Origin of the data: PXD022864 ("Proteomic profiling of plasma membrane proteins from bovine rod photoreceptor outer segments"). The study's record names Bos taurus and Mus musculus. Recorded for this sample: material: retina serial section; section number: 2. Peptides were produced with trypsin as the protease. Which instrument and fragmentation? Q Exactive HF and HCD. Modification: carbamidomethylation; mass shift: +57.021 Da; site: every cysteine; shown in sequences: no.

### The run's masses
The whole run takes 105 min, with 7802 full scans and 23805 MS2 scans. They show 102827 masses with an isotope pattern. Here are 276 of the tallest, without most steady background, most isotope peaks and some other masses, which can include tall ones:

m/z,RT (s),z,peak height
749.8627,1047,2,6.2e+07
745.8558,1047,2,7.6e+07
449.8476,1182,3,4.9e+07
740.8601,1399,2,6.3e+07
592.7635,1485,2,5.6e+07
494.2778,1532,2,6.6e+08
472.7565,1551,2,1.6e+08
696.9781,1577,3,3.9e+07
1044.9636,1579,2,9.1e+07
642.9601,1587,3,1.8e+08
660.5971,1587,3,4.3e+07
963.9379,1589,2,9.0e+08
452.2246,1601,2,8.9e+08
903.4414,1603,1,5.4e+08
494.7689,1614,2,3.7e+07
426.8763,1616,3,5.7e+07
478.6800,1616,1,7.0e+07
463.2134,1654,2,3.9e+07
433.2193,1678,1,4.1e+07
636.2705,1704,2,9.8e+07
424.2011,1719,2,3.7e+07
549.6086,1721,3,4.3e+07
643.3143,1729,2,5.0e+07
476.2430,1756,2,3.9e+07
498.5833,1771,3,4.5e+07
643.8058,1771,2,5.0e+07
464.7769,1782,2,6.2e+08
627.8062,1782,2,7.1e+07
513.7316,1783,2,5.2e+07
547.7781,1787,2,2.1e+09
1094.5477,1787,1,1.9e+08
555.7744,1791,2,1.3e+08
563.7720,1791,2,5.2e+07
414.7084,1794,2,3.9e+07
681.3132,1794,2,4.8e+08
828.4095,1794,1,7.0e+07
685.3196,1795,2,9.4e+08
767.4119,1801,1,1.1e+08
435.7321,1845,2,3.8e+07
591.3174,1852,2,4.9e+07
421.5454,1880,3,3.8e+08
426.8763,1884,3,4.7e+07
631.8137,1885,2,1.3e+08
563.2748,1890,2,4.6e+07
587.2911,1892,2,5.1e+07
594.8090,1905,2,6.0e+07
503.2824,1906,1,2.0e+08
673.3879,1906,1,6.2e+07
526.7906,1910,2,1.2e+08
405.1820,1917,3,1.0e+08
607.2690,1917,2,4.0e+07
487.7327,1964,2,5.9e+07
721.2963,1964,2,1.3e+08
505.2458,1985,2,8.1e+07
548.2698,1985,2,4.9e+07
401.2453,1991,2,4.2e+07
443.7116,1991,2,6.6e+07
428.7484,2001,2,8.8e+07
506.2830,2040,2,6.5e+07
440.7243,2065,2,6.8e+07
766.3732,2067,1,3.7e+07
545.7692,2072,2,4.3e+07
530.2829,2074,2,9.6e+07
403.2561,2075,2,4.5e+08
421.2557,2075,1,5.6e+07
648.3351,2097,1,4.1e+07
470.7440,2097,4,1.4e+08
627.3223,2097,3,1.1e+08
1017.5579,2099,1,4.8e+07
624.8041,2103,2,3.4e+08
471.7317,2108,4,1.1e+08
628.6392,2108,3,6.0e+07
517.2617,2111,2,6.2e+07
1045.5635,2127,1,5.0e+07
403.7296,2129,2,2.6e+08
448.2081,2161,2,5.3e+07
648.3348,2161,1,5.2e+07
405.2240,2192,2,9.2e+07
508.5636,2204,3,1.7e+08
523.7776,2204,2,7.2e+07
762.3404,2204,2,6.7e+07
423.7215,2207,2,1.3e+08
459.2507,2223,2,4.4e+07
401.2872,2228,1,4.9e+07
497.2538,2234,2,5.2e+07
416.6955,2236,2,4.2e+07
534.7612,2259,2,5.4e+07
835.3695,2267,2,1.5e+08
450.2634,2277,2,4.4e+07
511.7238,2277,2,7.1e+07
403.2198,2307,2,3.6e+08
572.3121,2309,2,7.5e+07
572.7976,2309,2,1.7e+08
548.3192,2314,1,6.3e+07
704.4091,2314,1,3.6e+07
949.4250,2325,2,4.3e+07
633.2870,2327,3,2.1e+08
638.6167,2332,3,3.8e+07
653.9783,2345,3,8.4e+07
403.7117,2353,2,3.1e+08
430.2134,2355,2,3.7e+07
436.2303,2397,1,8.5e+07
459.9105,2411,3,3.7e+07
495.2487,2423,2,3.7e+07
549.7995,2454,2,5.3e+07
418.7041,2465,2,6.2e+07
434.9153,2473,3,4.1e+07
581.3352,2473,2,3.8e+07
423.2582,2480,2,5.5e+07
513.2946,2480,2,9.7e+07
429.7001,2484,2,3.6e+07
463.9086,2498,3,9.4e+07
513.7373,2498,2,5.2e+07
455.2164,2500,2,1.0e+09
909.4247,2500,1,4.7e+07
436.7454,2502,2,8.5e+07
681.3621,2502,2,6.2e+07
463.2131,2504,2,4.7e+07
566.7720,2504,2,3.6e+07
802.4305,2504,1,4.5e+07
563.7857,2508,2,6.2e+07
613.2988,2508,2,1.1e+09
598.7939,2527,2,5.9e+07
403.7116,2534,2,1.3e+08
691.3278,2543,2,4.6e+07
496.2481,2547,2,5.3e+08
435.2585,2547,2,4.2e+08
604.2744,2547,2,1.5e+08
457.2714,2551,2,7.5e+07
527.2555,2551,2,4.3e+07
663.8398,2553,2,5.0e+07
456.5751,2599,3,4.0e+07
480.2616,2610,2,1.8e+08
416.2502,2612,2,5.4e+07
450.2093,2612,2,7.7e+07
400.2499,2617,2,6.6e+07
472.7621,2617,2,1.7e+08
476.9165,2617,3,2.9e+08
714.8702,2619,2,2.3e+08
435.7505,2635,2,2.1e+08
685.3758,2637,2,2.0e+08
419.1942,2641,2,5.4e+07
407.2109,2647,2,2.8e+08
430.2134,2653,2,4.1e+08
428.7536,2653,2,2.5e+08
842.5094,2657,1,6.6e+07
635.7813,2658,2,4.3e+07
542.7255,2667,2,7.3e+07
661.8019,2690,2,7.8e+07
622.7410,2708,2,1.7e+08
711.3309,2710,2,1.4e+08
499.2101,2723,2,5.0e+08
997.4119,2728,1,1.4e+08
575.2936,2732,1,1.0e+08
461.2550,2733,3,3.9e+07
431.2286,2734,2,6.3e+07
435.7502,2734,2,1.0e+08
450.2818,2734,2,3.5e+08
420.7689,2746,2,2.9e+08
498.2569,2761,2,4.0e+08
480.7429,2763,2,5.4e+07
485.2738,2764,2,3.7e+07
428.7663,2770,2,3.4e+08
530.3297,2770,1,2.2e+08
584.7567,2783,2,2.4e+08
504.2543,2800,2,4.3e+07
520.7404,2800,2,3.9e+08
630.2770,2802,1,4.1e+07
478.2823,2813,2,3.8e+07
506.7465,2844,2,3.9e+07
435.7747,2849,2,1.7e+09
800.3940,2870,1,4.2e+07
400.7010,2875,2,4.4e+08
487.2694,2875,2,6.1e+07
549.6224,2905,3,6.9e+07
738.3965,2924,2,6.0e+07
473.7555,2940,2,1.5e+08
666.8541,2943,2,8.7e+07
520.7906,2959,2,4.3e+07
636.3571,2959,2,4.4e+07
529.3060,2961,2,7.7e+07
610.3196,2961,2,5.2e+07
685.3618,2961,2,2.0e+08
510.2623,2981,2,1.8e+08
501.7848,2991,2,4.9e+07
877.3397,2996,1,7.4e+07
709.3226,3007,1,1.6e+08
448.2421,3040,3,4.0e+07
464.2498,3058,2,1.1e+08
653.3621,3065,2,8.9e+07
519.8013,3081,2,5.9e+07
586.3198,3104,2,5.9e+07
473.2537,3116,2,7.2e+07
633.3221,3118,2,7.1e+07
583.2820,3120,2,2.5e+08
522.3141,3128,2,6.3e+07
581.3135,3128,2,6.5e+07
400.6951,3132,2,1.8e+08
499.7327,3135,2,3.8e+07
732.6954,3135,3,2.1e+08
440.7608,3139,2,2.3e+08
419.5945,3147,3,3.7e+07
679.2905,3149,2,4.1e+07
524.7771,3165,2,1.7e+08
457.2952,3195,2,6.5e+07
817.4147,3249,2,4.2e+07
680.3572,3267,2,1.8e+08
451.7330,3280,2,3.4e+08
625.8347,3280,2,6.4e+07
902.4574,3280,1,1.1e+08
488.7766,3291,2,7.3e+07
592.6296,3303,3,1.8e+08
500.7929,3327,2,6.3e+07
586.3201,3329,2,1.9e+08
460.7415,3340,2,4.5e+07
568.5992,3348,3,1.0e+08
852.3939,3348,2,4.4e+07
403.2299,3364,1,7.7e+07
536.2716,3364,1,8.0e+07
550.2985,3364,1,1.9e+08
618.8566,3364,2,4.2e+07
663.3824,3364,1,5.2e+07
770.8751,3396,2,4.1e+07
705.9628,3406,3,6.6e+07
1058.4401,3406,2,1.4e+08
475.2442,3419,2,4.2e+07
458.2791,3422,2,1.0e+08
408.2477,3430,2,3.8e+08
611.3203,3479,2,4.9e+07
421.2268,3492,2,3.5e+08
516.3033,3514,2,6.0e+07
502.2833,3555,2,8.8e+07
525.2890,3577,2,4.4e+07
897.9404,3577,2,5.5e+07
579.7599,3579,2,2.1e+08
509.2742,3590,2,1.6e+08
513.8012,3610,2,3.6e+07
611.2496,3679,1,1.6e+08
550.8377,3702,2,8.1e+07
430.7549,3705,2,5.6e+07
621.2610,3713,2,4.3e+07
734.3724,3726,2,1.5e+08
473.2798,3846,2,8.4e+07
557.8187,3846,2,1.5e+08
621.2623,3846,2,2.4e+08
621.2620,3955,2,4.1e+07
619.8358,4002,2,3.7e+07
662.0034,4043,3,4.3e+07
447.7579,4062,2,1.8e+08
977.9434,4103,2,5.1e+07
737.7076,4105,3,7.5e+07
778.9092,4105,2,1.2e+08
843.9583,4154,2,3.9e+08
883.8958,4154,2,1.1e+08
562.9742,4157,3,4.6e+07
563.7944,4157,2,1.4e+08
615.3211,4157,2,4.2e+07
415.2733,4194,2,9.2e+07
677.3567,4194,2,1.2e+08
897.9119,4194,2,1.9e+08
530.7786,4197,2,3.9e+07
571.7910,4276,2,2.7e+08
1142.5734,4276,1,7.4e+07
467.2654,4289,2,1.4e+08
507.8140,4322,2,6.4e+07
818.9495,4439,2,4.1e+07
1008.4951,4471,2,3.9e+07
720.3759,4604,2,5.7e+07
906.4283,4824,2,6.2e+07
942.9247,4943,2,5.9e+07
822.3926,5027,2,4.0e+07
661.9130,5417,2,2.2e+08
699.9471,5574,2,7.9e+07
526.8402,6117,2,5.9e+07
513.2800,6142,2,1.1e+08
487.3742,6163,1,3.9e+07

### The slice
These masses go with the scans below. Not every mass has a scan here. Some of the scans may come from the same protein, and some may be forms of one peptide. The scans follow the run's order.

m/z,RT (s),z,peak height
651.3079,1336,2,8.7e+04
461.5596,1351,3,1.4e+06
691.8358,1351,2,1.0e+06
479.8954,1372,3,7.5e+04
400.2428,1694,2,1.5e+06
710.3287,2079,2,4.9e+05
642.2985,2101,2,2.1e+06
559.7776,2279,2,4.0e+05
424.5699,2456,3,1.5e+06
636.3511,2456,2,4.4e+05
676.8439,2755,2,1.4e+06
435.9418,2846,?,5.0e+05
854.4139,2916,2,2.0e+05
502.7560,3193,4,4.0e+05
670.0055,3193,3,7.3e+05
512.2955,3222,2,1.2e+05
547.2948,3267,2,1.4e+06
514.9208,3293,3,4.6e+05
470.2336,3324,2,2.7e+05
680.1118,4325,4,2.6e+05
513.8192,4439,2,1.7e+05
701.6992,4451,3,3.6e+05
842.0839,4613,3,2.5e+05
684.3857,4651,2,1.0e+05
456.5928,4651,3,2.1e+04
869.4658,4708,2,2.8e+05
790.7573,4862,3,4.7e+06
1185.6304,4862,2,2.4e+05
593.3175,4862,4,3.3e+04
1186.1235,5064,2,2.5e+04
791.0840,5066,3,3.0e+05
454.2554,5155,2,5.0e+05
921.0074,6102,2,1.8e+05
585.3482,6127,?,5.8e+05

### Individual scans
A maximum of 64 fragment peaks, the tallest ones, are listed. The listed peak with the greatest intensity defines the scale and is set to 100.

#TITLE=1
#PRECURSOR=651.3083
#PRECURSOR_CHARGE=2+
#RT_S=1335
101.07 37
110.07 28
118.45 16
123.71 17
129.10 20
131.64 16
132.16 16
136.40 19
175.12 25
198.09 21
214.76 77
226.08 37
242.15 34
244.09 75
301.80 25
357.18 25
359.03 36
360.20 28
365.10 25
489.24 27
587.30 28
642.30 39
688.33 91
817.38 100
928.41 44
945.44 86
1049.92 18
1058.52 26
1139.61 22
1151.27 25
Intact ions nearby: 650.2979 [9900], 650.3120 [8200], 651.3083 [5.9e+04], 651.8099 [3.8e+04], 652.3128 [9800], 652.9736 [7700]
Best candidate: QDIQEAQEGQR (prob. 0.99)
Source protein: Centrosome-associated protein CEP250 (Cep250, Q60952)
Annotated peaks: 101.07 is a1, 175.12 is y1, 226.08 is b2-H2O, 242.15 is int(IQ), 244.09 is b2, 357.18 is b3, 360.20 is y3, 489.24 is y4, 642.30 is prec-H2O 2+, 688.33 is y6, 817.38 is y7, 928.41 is y8-NH3, 945.44 is y8, 1058.52 is y9

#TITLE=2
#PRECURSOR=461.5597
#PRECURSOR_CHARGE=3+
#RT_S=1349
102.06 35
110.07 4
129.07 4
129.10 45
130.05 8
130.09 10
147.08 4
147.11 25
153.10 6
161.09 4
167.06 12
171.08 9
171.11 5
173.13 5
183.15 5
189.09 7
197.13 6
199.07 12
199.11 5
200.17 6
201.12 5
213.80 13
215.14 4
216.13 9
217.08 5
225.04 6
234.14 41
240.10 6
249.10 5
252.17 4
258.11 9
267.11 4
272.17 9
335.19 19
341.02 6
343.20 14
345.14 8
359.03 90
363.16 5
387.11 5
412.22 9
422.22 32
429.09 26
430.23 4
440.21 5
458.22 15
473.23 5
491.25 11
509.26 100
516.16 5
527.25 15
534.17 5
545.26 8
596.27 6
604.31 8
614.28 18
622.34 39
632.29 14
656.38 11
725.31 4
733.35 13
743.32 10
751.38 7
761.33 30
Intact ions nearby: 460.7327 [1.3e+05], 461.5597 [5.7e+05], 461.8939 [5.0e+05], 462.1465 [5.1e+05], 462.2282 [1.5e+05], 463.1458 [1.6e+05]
Best candidate: KVDDSSELSSTSK (prob. 0.99)
Source protein: Medium-wave-sensitive opsin 1 (Opn1mw, O35599)
Annotated peaks: 102.06 is imm. E, 129.10 is y1-H2O, 130.09 is y1-NH3, 147.11 is y1, 161.09 is int(ST-CO), 171.08 is int(ST-H2O), 173.13 is int(LS-CO), 189.09 is int(ST), 199.07 is int(SE-H2O), 200.17 is a2, 201.12 is int(LS), 216.13 is y2-H2O, 217.08 is int(SE), 234.14 is y2, 335.19 is y3, 343.20 is b3, 422.22 is y4, 430.23 is a4, 440.21 is b4-H2O, 458.22 is b4, 491.25 is y5-H2O, 509.26 is y5, 527.25 is b5-H2O, 545.26 is b5, 614.28 is b6-H2O, 622.34 is y6, 632.29 is b6, 743.32 is b7-H2O, 751.38 is y7, 761.33 is b7

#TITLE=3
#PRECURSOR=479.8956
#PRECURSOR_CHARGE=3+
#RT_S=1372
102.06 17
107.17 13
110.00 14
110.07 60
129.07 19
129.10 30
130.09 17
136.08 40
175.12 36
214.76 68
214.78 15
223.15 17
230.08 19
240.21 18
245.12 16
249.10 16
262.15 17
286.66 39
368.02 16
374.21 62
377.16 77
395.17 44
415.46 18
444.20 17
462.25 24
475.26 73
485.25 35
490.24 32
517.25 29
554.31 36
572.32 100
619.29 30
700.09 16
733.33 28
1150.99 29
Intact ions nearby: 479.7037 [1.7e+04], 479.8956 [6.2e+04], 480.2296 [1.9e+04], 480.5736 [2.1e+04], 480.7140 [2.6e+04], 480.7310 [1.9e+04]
Best candidate: EQHIENDPTQAR (prob. 0.90)
Source protein: Cilia- and flagella-associated protein 97 (Cfap97, Q6ZPR1)
Annotated peaks: 102.06 is a1, 110.07 is imm. H, 175.12 is y1, 230.08 is int(ND), 286.66 is y5 2+, 374.21 is y3, 377.16 is b3-H2O, 395.17 is b3, 475.26 is y4, 490.24 is b4-H2O, 554.31 is y5-H2O, 572.32 is y5, 619.29 is b5-H2O, 733.33 is b6-H2O

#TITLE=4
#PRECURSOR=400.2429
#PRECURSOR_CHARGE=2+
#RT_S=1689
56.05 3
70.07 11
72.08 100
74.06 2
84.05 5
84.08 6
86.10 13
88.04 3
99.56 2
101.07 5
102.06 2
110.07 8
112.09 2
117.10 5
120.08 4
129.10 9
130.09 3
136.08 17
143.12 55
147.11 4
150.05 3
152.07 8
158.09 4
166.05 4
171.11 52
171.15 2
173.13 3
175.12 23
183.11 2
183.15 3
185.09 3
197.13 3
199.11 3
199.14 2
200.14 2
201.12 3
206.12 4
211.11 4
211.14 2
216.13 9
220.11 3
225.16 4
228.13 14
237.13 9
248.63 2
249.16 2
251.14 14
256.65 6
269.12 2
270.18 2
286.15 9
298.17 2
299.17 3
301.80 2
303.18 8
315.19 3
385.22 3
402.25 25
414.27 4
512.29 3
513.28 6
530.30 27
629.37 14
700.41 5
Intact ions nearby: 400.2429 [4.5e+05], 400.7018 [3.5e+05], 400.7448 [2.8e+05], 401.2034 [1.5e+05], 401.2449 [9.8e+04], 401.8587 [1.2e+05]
Best candidate: VAVQVQR (prob. 0.99)
Source protein: Filensin (Bfsp1, A2AMT1)
Annotated peaks: 72.08 is imm. V, 84.05 is imm. Q-NH3, 101.07 is imm. Q, 112.09 is imm. R-NH3, 143.12 is a2, 158.09 is y1-NH3, 171.11 is b2, 175.12 is y1, 200.14 is int(VQ-CO), 228.13 is int(VQ), 270.18 is b3, 286.15 is y2-NH3, 299.17 is int(AVQ), 303.18 is y2, 315.19 is y5 2+, 385.22 is y3-NH3, 402.25 is y3, 512.29 is y4-H2O, 513.28 is y4-NH3, 530.30 is y4, 629.37 is y5, 700.41 is y6

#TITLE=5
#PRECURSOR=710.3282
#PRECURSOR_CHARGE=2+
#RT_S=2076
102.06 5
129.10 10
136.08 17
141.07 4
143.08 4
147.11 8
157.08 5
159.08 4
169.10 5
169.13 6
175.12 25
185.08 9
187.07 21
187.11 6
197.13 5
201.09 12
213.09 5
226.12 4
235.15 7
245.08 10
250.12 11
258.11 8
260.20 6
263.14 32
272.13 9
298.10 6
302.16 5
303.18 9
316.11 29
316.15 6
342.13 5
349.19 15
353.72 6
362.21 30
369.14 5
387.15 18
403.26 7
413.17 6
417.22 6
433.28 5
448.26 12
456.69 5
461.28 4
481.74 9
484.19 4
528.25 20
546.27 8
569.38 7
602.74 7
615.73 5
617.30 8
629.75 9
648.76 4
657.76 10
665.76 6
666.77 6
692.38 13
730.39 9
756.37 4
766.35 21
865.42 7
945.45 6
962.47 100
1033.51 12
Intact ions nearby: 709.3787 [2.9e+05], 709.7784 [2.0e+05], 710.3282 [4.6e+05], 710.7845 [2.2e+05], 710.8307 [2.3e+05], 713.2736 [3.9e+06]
Best candidate: ADEAAPVGNYEQR (prob. 0.99)
Source protein: Nephrocystin-1 (Nphp1, Q9QY53)
Annotated peaks: 102.06 is imm. E, 136.08 is imm. Y, 143.08 is int(AA), 159.08 is a2, 169.10 is int(AP), 169.13 is int(PV-CO), 175.12 is y1, 187.07 is b2, 197.13 is int(PV), 201.09 is int(EA), 245.08 is int(DE), 258.11 is int(EQ), 298.10 is b3-H2O, 303.18 is y2, 316.11 is b3, 369.14 is b4-H2O, 387.15 is b4, 481.74 is y8 2+, 617.30 is y11 2+, 766.35 is y6, 865.42 is y7, 945.45 is y8-NH3, 962.47 is y8, 1033.51 is y9

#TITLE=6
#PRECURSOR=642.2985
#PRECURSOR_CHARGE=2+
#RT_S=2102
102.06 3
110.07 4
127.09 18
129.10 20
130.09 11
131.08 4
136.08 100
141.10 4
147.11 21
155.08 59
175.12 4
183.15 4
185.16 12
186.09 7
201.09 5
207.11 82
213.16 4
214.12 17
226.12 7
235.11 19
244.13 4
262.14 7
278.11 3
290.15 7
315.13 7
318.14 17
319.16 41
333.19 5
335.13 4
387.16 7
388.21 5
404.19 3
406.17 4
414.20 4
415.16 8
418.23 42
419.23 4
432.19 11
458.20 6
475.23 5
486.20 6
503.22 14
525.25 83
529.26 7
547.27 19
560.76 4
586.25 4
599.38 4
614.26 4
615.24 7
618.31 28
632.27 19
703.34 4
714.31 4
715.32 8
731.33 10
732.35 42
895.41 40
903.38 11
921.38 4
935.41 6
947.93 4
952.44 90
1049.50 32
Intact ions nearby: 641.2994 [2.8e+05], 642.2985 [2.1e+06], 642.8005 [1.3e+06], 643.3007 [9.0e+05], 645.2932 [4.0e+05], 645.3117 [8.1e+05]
Best candidate: YAPGYNAEVGDK (prob. 0.99)
Source protein: NADH dehydrogenase [ubiquinone] 1 alpha subcomplex subunit 10, mitochondrial (Ndufa10, Q99LC3)
Annotated peaks: 102.06 is imm. E, 127.09 is int(PG-CO), 129.10 is y1-H2O, 130.09 is y1-NH3, 136.08 is imm. Y, 147.11 is y1, 155.08 is int(PG), 186.09 is int(NA), 201.09 is int(AE), 207.11 is a2, 226.12 is int(APG), 235.11 is b2, 244.13 is y2-H2O, 262.14 is y2, 278.11 is int(YN), 315.13 is int(NAE), 318.14 is int(PGY), 319.16 is y3, 406.17 is int(GYNA), 414.20 is int(NAEV), 418.23 is y4, 432.19 is int(PGYN), 503.22 is int(PGYNA), 525.25 is y10 2+, 529.26 is y5-H2O, 547.27 is y5, 560.76 is y11 2+, 618.31 is y6, 632.27 is int(PGYNAE), 715.32 is y7-NH3, 732.35 is y7, 895.41 is y8, 935.41 is y9-NH3, 952.44 is y9, 1049.50 is y10

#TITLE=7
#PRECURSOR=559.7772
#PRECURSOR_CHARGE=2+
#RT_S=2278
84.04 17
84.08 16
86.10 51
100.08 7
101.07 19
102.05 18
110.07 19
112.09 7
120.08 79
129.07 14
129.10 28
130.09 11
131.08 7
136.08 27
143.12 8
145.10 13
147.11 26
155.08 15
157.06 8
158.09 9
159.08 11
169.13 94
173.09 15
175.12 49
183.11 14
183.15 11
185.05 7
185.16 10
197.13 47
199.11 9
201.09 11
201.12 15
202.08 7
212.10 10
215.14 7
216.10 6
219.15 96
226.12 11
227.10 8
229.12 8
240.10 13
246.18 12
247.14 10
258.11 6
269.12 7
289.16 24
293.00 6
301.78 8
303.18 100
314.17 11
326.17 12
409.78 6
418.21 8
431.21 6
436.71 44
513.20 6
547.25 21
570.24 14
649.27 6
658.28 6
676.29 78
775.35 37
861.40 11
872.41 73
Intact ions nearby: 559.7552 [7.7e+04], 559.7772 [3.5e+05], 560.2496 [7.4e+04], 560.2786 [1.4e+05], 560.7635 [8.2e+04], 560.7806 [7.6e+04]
Best candidate: FVPVEEDQR (prob. 0.99)
Source protein: Protein ABHD8 (Abhd8, Q8R0P8)
Annotated peaks: 84.04 is imm. E-H2O, 101.07 is imm. Q, 102.05 is imm. E, 112.09 is imm. R-NH3, 120.08 is imm. F, 158.09 is y1-NH3, 169.13 is int(VP-CO), 175.12 is y1, 197.13 is int(VP), 201.12 is int(VE-CO), 219.15 is a2, 229.12 is int(VE), 247.14 is b2, 303.18 is y2, 326.17 is int(PVE), 418.21 is y3, 436.71 is y7 2+, 547.25 is y4, 570.24 is int(PVEED), 658.28 is y5-H2O, 676.29 is y5, 775.35 is y6, 872.41 is y7

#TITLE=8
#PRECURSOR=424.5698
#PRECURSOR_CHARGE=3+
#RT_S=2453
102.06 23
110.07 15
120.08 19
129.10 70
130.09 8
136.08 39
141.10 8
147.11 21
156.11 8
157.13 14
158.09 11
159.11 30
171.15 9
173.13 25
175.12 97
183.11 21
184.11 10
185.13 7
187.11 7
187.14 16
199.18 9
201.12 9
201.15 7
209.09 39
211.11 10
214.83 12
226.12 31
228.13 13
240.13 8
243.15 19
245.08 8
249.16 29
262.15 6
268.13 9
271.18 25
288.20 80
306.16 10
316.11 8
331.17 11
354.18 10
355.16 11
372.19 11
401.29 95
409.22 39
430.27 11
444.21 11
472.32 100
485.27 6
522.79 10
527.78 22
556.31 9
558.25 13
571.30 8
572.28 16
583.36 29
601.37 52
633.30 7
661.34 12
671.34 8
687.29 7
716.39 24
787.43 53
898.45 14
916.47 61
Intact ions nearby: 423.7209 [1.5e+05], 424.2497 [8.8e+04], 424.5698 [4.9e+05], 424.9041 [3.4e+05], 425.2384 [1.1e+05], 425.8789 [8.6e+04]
Best candidate: LNKEADEALLR (prob. 0.99)
Source protein: Filensin (Bfsp1, A2AMT1)
Annotated peaks: 102.06 is imm. E, 157.13 is int(AL-CO), 158.09 is y1-NH3, 175.12 is y1, 185.13 is int(AL), 201.15 is y3 2+, 211.11 is b2-NH3, 228.13 is b2, 243.15 is int(NK), 245.08 is int(DE), 271.18 is y2-NH3, 288.20 is y2, 306.16 is y8 3+, 316.11 is int(EAD), 354.18 is int(NKE-H2O), 372.19 is int(NKE), 401.29 is y3, 444.21 is int(KEAD), 472.32 is y4, 485.27 is b4, 522.79 is y9 2+, 556.31 is b5, 571.30 is y10-NH3 2+, 583.36 is y5-H2O, 601.37 is y5, 671.34 is b6, 716.39 is y6, 787.43 is y7, 898.45 is y8-H2O, 916.47 is y8

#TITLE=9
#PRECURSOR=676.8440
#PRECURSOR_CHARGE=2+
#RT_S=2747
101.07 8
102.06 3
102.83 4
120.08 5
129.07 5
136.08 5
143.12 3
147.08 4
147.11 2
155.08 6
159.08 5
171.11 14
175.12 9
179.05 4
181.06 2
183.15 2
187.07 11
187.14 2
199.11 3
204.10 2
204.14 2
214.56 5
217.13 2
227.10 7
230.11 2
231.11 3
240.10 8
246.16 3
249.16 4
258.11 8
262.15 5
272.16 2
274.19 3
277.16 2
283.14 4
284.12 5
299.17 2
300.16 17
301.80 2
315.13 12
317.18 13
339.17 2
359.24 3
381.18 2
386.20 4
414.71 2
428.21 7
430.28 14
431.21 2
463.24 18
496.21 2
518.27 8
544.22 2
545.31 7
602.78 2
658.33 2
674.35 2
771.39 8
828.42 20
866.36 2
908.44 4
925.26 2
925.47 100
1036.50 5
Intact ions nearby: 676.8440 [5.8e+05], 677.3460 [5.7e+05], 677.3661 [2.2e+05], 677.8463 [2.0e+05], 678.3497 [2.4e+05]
Best candidate: LGEQPGPEDALAR (prob. 0.99)
Source protein: Filensin (Bfsp1, A2AMT1)
Annotated peaks: 101.07 is imm. Q, 102.06 is imm. E, 143.12 is a2, 155.08 is int(PG), 159.08 is int(GE-CO), 171.11 is b2, 175.12 is y1, 187.07 is int(GE), 199.11 is int(PE-CO), 227.10 is int(PE), 230.11 is int(EQ-CO), 240.10 is int(EQ-H2O), 246.16 is y2, 258.11 is int(EQ), 272.16 is a3, 283.14 is int(QPG), 284.12 is int(GPE), 300.16 is b3, 315.13 is int(GEQ), 359.24 is y3, 381.18 is int(PGPE), 386.20 is y7 2+, 414.71 is y8 2+, 428.21 is b4, 430.28 is y4, 463.24 is y9 2+, 496.21 is int(PGPED), 518.27 is y10-H2O 2+, 545.31 is y5, 674.35 is y6, 771.39 is y7, 828.42 is y8, 908.44 is y9-NH3, 925.47 is y9, 1036.50 is y10-NH3

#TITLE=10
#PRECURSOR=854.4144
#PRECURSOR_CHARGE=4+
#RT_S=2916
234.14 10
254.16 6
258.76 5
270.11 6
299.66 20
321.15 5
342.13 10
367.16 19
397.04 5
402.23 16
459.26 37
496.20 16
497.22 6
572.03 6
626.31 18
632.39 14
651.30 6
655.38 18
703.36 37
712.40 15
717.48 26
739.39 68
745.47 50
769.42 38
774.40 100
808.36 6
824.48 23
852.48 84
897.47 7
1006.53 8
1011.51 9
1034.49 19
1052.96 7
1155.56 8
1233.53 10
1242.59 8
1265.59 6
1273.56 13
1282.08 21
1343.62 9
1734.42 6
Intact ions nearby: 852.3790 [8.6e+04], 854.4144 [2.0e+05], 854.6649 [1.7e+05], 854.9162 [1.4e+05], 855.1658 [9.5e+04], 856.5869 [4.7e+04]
Best candidate: RPCP(+15.99)VIIPGPDEPSTSHSQTSGSNQGGPVGPASK (prob. 0.20) or RP(+15.99)CPVIIPGPDEPSTSHSQTSGSNQGGPVGPASK (prob. 0.15) or none of these (prob. 0.65)
Positional isomers that this scan does not fully resolve.
Source protein: Filensin (Bfsp1, A2AMT1), if the peptide is right
Annotated peaks, assuming the first: 234.14 is y2, 254.16 is b2, 270.11 is int(GPD), 342.13 is int(PDE), 367.16 is int(PGPD), 402.23 is y4, 459.26 is y5, 496.20 is int(PGPDE), 626.31 is b5, 655.38 is y7, 712.40 is y8, 739.39 is b6, 769.42 is y9, 824.48 is a7, 852.48 is b7, 897.47 is y10, 1011.51 is y11, 1034.49 is y22 2+, 1155.56 is y13, 1242.59 is y14, 1273.56 is y27-NH3 2+, 1282.08 is y27 2+, 1343.62 is b26-NH3 2+

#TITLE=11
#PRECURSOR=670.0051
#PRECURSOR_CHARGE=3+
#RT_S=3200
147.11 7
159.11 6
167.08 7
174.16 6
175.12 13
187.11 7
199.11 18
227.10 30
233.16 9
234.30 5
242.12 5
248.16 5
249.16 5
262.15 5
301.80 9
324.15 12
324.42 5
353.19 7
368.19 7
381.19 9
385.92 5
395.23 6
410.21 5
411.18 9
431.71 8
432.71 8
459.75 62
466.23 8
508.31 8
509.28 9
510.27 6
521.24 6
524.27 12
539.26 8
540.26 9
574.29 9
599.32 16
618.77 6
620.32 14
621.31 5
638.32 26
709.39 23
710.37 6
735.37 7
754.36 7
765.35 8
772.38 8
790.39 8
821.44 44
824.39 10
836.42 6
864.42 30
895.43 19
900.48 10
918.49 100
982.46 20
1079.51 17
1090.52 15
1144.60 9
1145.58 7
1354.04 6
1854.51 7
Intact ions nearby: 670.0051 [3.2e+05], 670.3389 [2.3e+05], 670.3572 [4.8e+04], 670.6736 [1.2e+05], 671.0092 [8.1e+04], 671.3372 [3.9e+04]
Best candidate: VSGHKEPEPEPPTDLFTK (prob. 0.99)
Source protein: Filensin (Bfsp1, A2AMT1)
Annotated peaks: 147.11 is y1, 159.11 is a2, 187.11 is b2, 199.11 is int(PT), 227.10 is int(EP), 248.16 is y2, 324.15 is int(PEP), 368.19 is b7 2+, 381.19 is b4, 395.23 is y3, 432.71 is b8 2+, 459.75 is y8 2+, 508.31 is y4, 509.28 is b5, 524.27 is y9 2+, 620.32 is b6-H2O, 621.31 is b6-NH3, 638.32 is b6, 735.37 is b7, 821.44 is y7, 836.42 is a8, 864.42 is b8, 900.48 is y8-H2O, 918.49 is y8, 1090.52 is b10, 1144.60 is y10

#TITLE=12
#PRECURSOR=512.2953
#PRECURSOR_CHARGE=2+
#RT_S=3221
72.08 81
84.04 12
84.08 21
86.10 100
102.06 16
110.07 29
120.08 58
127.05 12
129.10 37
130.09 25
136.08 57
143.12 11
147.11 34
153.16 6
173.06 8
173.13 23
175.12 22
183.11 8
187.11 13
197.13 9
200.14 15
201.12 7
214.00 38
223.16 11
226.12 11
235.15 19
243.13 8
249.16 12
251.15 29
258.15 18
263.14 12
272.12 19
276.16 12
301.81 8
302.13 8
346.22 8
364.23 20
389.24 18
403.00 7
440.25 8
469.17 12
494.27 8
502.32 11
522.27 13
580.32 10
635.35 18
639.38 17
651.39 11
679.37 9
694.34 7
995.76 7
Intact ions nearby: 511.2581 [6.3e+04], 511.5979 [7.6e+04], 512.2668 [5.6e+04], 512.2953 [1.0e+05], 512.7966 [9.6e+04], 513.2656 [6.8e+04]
Best candidate: GDVLHIIEK (prob. 0.99)
Source protein: Nephrocystin-1 (Nphp1, Q9QY53)
Annotated peaks: 72.08 is imm. V, 84.04 is imm. E-H2O, 84.08 is imm. K-NH3, 86.10 is imm. L/I, 102.06 is imm. E, 110.07 is imm. H, 129.10 is y1-H2O, 130.09 is y1-NH3, 147.11 is y1, 173.06 is b2, 223.16 is int(LH-CO), 251.15 is int(LH), 258.15 is y2-H2O, 272.12 is b3, 276.16 is y2, 364.23 is int(LHI), 389.24 is y3, 494.27 is a5, 502.32 is y4, 522.27 is b5, 635.35 is b6, 639.38 is y5

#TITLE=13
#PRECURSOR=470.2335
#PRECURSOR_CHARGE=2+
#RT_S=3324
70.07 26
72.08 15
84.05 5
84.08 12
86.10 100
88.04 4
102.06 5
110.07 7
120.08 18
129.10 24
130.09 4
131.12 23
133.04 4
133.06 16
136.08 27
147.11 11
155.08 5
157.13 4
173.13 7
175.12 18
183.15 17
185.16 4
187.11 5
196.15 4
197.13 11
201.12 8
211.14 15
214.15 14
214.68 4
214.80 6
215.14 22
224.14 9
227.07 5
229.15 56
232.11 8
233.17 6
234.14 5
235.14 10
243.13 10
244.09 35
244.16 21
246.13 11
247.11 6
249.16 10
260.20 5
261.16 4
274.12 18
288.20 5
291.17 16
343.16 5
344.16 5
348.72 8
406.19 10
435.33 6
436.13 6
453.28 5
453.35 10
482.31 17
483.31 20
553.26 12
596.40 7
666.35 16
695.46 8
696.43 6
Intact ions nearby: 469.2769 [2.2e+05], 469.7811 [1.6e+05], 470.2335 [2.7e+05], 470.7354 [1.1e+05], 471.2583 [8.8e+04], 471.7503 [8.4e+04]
Best candidate: LCLFDGSK (prob. 0.99)
Source protein: Nephrocystin-1 (Nphp1, Q9QY53)
Annotated peaks: 84.08 is imm. K-NH3, 86.10 is imm. L/I, 88.04 is imm. D, 120.08 is imm. F, 129.10 is y1-H2O, 130.09 is y1-NH3, 133.04 is imm. C(cam), 147.11 is y1, 234.14 is y2, 246.13 is a2, 274.12 is b2, 291.17 is y3, 406.19 is y4, 553.26 is y5, 666.35 is y6

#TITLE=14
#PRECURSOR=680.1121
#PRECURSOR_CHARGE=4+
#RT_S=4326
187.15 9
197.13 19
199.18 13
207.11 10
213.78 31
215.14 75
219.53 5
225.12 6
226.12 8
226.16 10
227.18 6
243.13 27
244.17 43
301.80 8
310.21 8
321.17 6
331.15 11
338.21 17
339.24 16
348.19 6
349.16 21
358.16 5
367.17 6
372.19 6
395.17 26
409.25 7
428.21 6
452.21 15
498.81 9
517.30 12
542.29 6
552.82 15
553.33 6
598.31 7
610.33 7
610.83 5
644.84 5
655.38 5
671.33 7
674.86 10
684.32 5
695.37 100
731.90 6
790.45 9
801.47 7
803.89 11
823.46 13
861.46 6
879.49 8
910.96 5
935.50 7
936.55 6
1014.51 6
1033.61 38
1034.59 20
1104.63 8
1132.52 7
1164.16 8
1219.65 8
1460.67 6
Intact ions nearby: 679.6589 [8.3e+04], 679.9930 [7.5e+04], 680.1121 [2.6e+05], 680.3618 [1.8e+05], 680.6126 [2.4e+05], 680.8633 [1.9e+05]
Best candidate: EIIAQDKVEETLEDAPLKPPQEPK (prob. 0.90)
Source protein: Filensin (Bfsp1, A2AMT1)
Annotated peaks: 199.18 is int(II-CO), 215.14 is a2, 225.12 is b2-H2O, 226.12 is int(PQ), 226.16 is y2-H2O, 227.18 is int(II), 243.13 is b2, 244.17 is y2, 338.21 is b3-H2O, 339.24 is int(PLK), 348.19 is y6 2+, 358.16 is int(VEE), 372.19 is int(QDK), 409.25 is b4-H2O, 428.21 is int(IAQD), 452.21 is int(PPQE), 517.30 is y9 2+, 552.82 is y10 2+, 610.33 is y11 2+, 674.86 is y12 2+, 695.37 is y6, 823.46 is y7, 879.49 is b8-H2O, 910.96 is y16 2+, 936.55 is y8, 1033.61 is y9, 1104.63 is y10, 1219.65 is y11

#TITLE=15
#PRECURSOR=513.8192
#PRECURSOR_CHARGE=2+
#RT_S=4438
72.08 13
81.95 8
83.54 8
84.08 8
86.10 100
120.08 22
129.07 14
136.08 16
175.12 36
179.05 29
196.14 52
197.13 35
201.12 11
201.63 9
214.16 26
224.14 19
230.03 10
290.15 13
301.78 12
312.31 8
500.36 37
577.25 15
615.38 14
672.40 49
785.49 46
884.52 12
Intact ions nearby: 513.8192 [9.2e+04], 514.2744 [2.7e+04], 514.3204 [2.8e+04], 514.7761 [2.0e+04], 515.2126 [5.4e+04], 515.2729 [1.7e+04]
Best candidate: QILGDVLLR (prob. 0.99)
Source protein: Nephrocystin-1 (Nphp1, Q9QY53)
Annotated peaks: 72.08 is imm. V, 86.10 is imm. L/I, 175.12 is y1, 214.16 is a2, 224.14 is b2-H2O, 500.36 is y4, 615.38 is y5, 672.40 is y6, 785.49 is y7

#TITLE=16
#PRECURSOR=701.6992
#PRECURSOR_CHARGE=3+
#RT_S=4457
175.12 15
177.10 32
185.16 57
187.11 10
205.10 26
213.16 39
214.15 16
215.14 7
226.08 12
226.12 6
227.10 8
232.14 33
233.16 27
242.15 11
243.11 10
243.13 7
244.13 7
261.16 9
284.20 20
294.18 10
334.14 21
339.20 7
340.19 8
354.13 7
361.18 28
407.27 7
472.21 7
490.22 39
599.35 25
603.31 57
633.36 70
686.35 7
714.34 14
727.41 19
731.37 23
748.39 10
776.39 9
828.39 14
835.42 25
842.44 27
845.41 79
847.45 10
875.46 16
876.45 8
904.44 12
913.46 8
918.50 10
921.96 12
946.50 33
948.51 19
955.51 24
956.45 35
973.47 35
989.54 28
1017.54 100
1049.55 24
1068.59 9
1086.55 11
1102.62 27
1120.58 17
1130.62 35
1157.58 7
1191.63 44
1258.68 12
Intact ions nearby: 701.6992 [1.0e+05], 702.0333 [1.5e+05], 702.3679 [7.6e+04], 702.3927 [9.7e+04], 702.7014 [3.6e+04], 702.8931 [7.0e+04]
Best candidate: LFTEREVAALQNQLEEGR (prob. 0.99)
Source protein: Filensin (Bfsp1, A2AMT1)
Annotated peaks: 175.12 is y1, 214.15 is int(LQ-CO), 215.14 is int(LE-CO), 232.14 is y2, 233.16 is a2, 242.15 is int(LQ), 243.11 is int(QN), 243.13 is int(LE), 261.16 is b2, 361.18 is y3, 472.21 is y4-H2O, 490.22 is y4, 603.31 is y5, 714.34 is y6-NH3, 731.37 is y6, 776.39 is b6, 828.39 is y7-NH3, 845.41 is y7, 875.46 is b7, 913.46 is y16-NH3 2+, 918.50 is a8, 921.96 is y16 2+, 946.50 is b8, 956.45 is y8-NH3, 973.47 is y8, 989.54 is a9, 1017.54 is b9, 1086.55 is y9, 1102.62 is a10, 1130.62 is b10, 1157.58 is y10, 1258.68 is b11
Looks chimeric with: IVAATLSDPELFK, 2+, precursor 702.39. Ions: 213.16 is b2, 284.20 is b3, 294.18 is y2, 407.27 is y3, 633.36 is y5, 748.39 is y6, 835.42 is y7, 948.51 is y8, 1049.55 is y9, 1120.58 is y10, 1191.63 is y11

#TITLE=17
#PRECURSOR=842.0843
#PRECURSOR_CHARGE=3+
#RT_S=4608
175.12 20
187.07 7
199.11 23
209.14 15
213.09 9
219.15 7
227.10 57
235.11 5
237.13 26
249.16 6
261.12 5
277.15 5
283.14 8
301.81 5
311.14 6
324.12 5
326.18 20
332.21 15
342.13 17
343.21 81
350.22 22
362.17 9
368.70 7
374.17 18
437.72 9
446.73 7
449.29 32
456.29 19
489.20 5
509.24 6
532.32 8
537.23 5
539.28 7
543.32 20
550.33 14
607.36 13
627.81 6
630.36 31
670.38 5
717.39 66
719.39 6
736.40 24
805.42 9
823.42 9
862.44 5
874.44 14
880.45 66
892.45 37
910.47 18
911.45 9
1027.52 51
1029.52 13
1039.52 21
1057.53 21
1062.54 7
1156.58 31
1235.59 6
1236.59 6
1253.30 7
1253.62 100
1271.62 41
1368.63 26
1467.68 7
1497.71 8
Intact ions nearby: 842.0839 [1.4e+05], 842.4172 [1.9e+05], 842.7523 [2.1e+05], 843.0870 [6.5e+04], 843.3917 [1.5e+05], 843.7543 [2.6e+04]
Best candidate: HVLVTGESSFVDPEFYSSSIPAR (prob. 0.99)
Source protein: Filensin (Bfsp1, A2AMT1)
Annotated peaks: 175.12 is y1, 187.07 is int(GE), 199.11 is int(PE-CO), 209.14 is a2, 213.09 is int(DP), 227.10 is int(PE), 235.11 is int(SF), 237.13 is b2, 283.14 is int(FY-CO), 311.14 is int(FY), 324.12 is int(DPE-H2O), 326.18 is y3-NH3, 332.21 is b3-H2O, 342.13 is int(DPE), 343.21 is y3, 350.22 is b3, 362.17 is int(FVD), 368.70 is b7 2+, 374.17 is int(PEF), 446.73 is b9-H2O 2+, 449.29 is b4, 456.29 is y4, 489.20 is int(DPEF), 532.32 is b5-H2O, 537.23 is int(PEFY), 543.32 is y5, 550.33 is b5, 607.36 is b6, 630.36 is y6, 717.39 is y7, 736.40 is b7, 805.42 is b8-H2O, 823.42 is b8, 862.44 is y8-H2O, 880.45 is y8, 892.45 is b9-H2O, 910.47 is b9, 1027.52 is y9, 1039.52 is b10-H2O, 1057.53 is b10, 1235.59 is y11-H2O, 1236.59 is y11-NH3, 1253.62 is y11, 1271.62 is b12, 1368.63 is y12, 1497.71 is b14

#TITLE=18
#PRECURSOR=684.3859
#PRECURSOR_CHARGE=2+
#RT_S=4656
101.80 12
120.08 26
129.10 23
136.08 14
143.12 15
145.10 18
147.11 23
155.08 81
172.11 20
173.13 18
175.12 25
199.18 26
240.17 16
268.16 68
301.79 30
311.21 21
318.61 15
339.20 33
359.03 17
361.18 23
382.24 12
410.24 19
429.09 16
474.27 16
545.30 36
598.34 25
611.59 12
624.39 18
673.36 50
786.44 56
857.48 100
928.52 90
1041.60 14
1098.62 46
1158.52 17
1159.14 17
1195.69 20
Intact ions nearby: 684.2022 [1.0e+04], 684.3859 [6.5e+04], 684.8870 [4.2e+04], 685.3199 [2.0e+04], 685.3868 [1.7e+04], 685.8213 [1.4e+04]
Best candidate: TAPGLAALQALGER (prob. 0.99)
Source protein: Filensin (Bfsp1, A2AMT1)
Annotated peaks: 145.10 is a2, 155.08 is b2-H2O, 175.12 is y1, 268.16 is int(PGL), 339.20 is int(APGL), 361.18 is y3, 410.24 is int(PGLAA), 474.27 is y4, 545.30 is y5, 598.34 is y12 2+, 673.36 is y6, 786.44 is y7, 857.48 is y8, 928.52 is y9, 1041.60 is y10, 1098.62 is y11, 1195.69 is y12

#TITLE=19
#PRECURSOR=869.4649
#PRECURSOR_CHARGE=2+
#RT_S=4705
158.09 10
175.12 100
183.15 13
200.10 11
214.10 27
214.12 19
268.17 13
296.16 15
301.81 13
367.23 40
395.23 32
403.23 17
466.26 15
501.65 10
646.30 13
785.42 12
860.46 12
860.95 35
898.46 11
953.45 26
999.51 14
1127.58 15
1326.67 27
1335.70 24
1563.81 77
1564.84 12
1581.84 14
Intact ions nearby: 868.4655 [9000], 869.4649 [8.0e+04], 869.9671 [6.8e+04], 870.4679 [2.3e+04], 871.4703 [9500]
Best candidate: (-17.03)-QLAVAQQTLRNELDR (prob. 0.90)
Source protein: Filensin (Bfsp1, A2AMT1)
Annotated peaks: 158.09 is y1-NH3, 175.12 is y1, 200.10 is int(AQ), 268.17 is a3, 296.16 is b3, 367.23 is a4, 395.23 is b4, 403.23 is y3, 466.26 is b5, 860.46 is prec-H2O 2+, 860.95 is prec-NH3 2+, 999.51 is y8-NH3, 1127.58 is y9-NH3, 1326.67 is y11-NH3, 1335.70 is b12, 1563.81 is b14

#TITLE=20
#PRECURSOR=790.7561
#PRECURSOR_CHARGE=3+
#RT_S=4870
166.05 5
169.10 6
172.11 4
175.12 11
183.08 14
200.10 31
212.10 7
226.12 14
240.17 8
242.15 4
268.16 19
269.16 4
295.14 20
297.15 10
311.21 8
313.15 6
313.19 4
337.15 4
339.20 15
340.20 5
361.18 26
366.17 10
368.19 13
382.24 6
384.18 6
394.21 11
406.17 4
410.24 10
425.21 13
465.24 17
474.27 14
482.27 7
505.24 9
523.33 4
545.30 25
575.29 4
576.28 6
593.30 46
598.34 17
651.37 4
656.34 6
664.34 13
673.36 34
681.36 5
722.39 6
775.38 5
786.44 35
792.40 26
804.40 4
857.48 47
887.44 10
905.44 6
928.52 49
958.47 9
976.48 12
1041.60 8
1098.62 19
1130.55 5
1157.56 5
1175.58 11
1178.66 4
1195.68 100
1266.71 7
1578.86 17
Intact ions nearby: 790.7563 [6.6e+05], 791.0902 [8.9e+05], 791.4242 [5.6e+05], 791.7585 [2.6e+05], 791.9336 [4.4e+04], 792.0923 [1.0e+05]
Relative to scan 18, the neutral mass is about 1002.49 Da heavier. Shared peaks include scan 18's y6, y7, y8, y9, y10, y11, y12 and y12 2+.
Best candidate: AQPAGPAAQPGGTAPGLAALQALGER (prob. 0.99)
Source protein: Filensin (Bfsp1, A2AMT1)
Annotated peaks: 169.10 is int(PA), 172.11 is a2, 175.12 is y1, 183.08 is b2-NH3, 200.10 is b2, 212.10 is int(PGG), 226.12 is int(QP), 242.15 is int(LQ), 268.16 is int(PGL), 269.16 is a3, 297.15 is b3, 313.15 is int(PGGT), 313.19 is int(ALQ), 339.20 is int(APGL), 361.18 is y3, 368.19 is b4, 394.21 is int(PAGPA), 410.24 is int(PGLAA), 425.21 is b5, 465.24 is int(PAAQP), 474.27 is y4, 505.24 is b6-NH3, 545.30 is y5, 575.29 is b7-H2O, 576.28 is b7-NH3, 593.30 is b7, 598.34 is y12 2+, 656.34 is y6-NH3, 664.34 is b8, 673.36 is y6, 786.44 is y7, 792.40 is b9, 857.48 is y8, 928.52 is y9, 1041.60 is y10, 1098.62 is y11, 1157.56 is b14-H2O, 1175.58 is b14, 1195.68 is y12, 1266.71 is y13, 1578.86 is y17

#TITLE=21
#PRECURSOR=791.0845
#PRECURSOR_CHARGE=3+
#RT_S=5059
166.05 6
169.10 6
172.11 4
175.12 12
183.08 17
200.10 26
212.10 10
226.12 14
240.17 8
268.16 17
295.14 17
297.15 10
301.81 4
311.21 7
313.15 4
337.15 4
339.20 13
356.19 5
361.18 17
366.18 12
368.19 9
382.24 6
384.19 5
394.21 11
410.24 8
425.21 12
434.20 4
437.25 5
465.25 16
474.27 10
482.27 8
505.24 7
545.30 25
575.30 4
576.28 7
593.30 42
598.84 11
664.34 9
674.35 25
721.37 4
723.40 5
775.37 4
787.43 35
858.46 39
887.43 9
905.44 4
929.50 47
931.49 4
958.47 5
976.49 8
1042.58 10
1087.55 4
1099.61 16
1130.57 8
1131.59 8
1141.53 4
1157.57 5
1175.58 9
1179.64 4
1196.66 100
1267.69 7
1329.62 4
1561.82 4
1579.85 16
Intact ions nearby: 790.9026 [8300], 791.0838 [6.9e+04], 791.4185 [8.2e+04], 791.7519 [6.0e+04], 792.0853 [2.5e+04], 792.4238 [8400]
Against scan 20, the neutral mass is about 0.99 Da heavier. The peaks in common include scan 20's b5, b7, b8, b14, y1, y3, y4 and y5. Moved by the same mass: that scan's y6 to 674.35, y7 to 787.43, y8 to 858.46, y9 to 929.50, y10 to 1042.58.
Best candidate: AQPAGPAAQPGGTAPGLAALQ(+0.98)ALGER (prob. 0.99)
Source protein: Filensin (Bfsp1, A2AMT1)
Annotated peaks: 169.10 is int(PA), 172.11 is a2, 175.12 is y1, 183.08 is b2-NH3, 200.10 is b2, 212.10 is int(PGG), 226.12 is int(QP), 268.16 is int(PGL), 297.15 is b3, 313.15 is int(PGGT), 339.20 is int(APGL), 361.18 is y3, 368.19 is b4, 384.19 is int(PGGTA), 394.21 is int(PAGPA), 410.24 is int(PGLAA), 425.21 is b5, 465.25 is int(PAAQP), 474.27 is y4, 505.24 is b6-NH3, 545.30 is y5, 576.28 is b7-NH3, 593.30 is b7, 598.84 is y12 2+, 664.34 is b8, 674.35 is y6, 775.37 is b9-NH3, 787.43 is y7, 858.46 is y8, 929.50 is y9, 1042.58 is y10, 1099.61 is y11, 1157.57 is b14-H2O, 1175.58 is b14, 1179.64 is y12-NH3, 1196.66 is y12, 1267.69 is y13, 1561.82 is y17-H2O, 1579.85 is y17

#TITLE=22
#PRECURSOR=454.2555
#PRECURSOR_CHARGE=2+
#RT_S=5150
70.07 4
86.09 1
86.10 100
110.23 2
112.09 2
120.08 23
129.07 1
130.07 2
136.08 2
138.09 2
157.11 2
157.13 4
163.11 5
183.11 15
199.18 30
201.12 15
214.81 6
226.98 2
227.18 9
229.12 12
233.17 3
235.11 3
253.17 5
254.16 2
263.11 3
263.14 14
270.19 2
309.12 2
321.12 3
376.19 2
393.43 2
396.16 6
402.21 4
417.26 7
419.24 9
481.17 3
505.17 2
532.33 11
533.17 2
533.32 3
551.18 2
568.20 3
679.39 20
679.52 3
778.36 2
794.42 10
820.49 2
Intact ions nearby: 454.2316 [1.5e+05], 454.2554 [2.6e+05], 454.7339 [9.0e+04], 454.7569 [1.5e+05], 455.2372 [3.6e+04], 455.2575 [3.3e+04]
Best candidate: LDFLRPF (prob. 0.98)
Source protein: Proteasome subunit beta type-7 (Psmb7, P70195)
Annotated peaks: 70.07 is imm. P, 86.10 is imm. L/I, 112.09 is imm. R-NH3, 120.08 is imm. F, 201.12 is a2, 229.12 is b2, 254.16 is int(RP), 263.14 is y2, 270.19 is int(LR), 376.19 is b3, 402.21 is y3-NH3, 417.26 is int(FLR), 419.24 is y3, 532.33 is y4, 679.39 is y5, 794.42 is y6

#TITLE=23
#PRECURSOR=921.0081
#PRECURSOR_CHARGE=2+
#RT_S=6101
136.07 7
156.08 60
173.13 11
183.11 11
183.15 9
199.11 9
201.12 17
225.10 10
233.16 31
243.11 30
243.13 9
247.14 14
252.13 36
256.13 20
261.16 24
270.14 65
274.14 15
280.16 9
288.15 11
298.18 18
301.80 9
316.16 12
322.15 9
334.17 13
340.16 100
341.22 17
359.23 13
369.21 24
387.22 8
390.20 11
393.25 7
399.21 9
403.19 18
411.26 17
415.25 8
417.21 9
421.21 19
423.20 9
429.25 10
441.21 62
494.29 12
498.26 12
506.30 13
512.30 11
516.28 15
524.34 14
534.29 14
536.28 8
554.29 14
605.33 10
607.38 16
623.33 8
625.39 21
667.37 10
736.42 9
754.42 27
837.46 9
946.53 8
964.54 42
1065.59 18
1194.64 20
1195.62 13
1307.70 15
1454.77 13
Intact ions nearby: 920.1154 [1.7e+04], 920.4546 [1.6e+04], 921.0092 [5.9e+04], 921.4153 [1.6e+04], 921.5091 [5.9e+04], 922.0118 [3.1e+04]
Best candidate: LSSVFIETPISLITPSH (prob. 0.99)
Source protein: Filensin (Bfsp1, A2AMT1)
Annotated peaks: 156.08 is y1, 173.13 is a2, 183.11 is b2-H2O, 199.11 is int(TP), 201.12 is b2, 225.10 is y2-H2O, 233.16 is int(FI-CO), 243.11 is y2, 243.13 is int(IE), 247.14 is int(VF), 256.13 is int(SSV-H2O), 261.16 is int(FI), 270.14 is b3-H2O, 274.14 is int(SSV), 280.16 is int(PIS-H2O), 288.15 is b3, 298.18 is int(PIS), 316.16 is int(SVF-H2O), 322.15 is y3-H2O, 334.17 is int(SVF), 340.16 is y3, 359.23 is a4, 369.21 is b4-H2O, 387.22 is b4, 390.20 is int(FIE), 411.26 is int(PISL), 415.25 is int(SLIT), 421.21 is int(SSVF), 423.20 is y4-H2O, 441.21 is y4, 506.30 is a5, 516.28 is b5-H2O, 524.34 is int(PISLI), 534.29 is b5, 536.28 is y5-H2O, 554.29 is y5, 625.39 is int(PISLIT), 946.53 is y9-H2O, 964.54 is y9, 1065.59 is y10, 1194.64 is y11, 1307.70 is y12, 1454.77 is y13

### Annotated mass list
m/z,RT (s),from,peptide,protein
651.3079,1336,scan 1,QDIQEAQEGQR,Cep250
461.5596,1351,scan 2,KVDDSSELSSTSK,Opn1mw
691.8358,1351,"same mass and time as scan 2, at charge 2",KVDDSSELSSTSK,Opn1mw
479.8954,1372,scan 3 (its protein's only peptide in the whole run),EQHIENDPTQAR,Cfap97 (rests on one peptide)
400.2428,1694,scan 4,VAVQVQR,Bfsp1
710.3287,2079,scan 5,ADEAAPVGNYEQR,Nphp1
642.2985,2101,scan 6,YAPGYNAEVGDK,Ndufa10
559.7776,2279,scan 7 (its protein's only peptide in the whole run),FVPVEEDQR,Abhd8 (rests on one peptide)
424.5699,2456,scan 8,LNKEADEALLR,Bfsp1
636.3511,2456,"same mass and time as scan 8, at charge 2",LNKEADEALLR,Bfsp1
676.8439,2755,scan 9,LGEQPGPEDALAR,Bfsp1
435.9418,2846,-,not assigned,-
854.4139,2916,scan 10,RPCP(+15.99)VIIPGPDEPSTSHSQTSGSNQGGPVGPASK (only a guess),"Bfsp1, if the peptide is right"
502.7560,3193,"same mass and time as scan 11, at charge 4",VSGHKEPEPEPPTDLFTK,Bfsp1
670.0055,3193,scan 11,VSGHKEPEPEPPTDLFTK,Bfsp1
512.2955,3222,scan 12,GDVLHIIEK,Nphp1
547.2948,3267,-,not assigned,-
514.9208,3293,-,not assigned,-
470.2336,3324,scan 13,LCLFDGSK,Nphp1
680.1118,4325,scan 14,EIIAQDKVEETLEDAPLKPPQEPK,Bfsp1
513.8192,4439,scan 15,QILGDVLLR,Nphp1
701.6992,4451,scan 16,LFTEREVAALQNQLEEGR,Bfsp1
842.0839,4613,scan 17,HVLVTGESSFVDPEFYSSSIPAR,Bfsp1
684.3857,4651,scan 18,TAPGLAALQALGER,Bfsp1
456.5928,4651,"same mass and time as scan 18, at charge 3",TAPGLAALQALGER,Bfsp1
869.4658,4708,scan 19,(-17.03)-QLAVAQQTLRNELDR,Bfsp1
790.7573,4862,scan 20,AQPAGPAAQPGGTAPGLAALQALGER,Bfsp1
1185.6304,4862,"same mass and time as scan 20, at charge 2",AQPAGPAAQPGGTAPGLAALQALGER,Bfsp1
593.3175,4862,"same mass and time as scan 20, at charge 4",AQPAGPAAQPGGTAPGLAALQALGER,Bfsp1
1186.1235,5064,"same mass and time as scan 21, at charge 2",AQPAGPAAQPGGTAPGLAALQ(+0.98)ALGER,Bfsp1
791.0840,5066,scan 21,AQPAGPAAQPGGTAPGLAALQ(+0.98)ALGER,Bfsp1
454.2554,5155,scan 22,LDFLRPF,Psmb7
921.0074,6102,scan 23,LSSVFIETPISLITPSH,Bfsp1
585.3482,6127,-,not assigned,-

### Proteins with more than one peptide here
- Scans 4, 8, 9, 11, 14, 16, 17, 18, 19, 20, 21 and 23: 11 peptides of Filensin (Bfsp1, A2AMT1). These scans cover residues 18-50, 71-83, 137-147, 210-227, 292-306, 318-334, 373-396, 450-467 and 470-492 of its 669 residues. Scan 10 may belong here too.
- Scans 5, 12, 13 and 15: 4 peptides of Nephrocystin-1 (Nphp1, Q9QY53). These scans cover residues 69-81, 179-187, 364-371 and 541-549 of its 687 residues.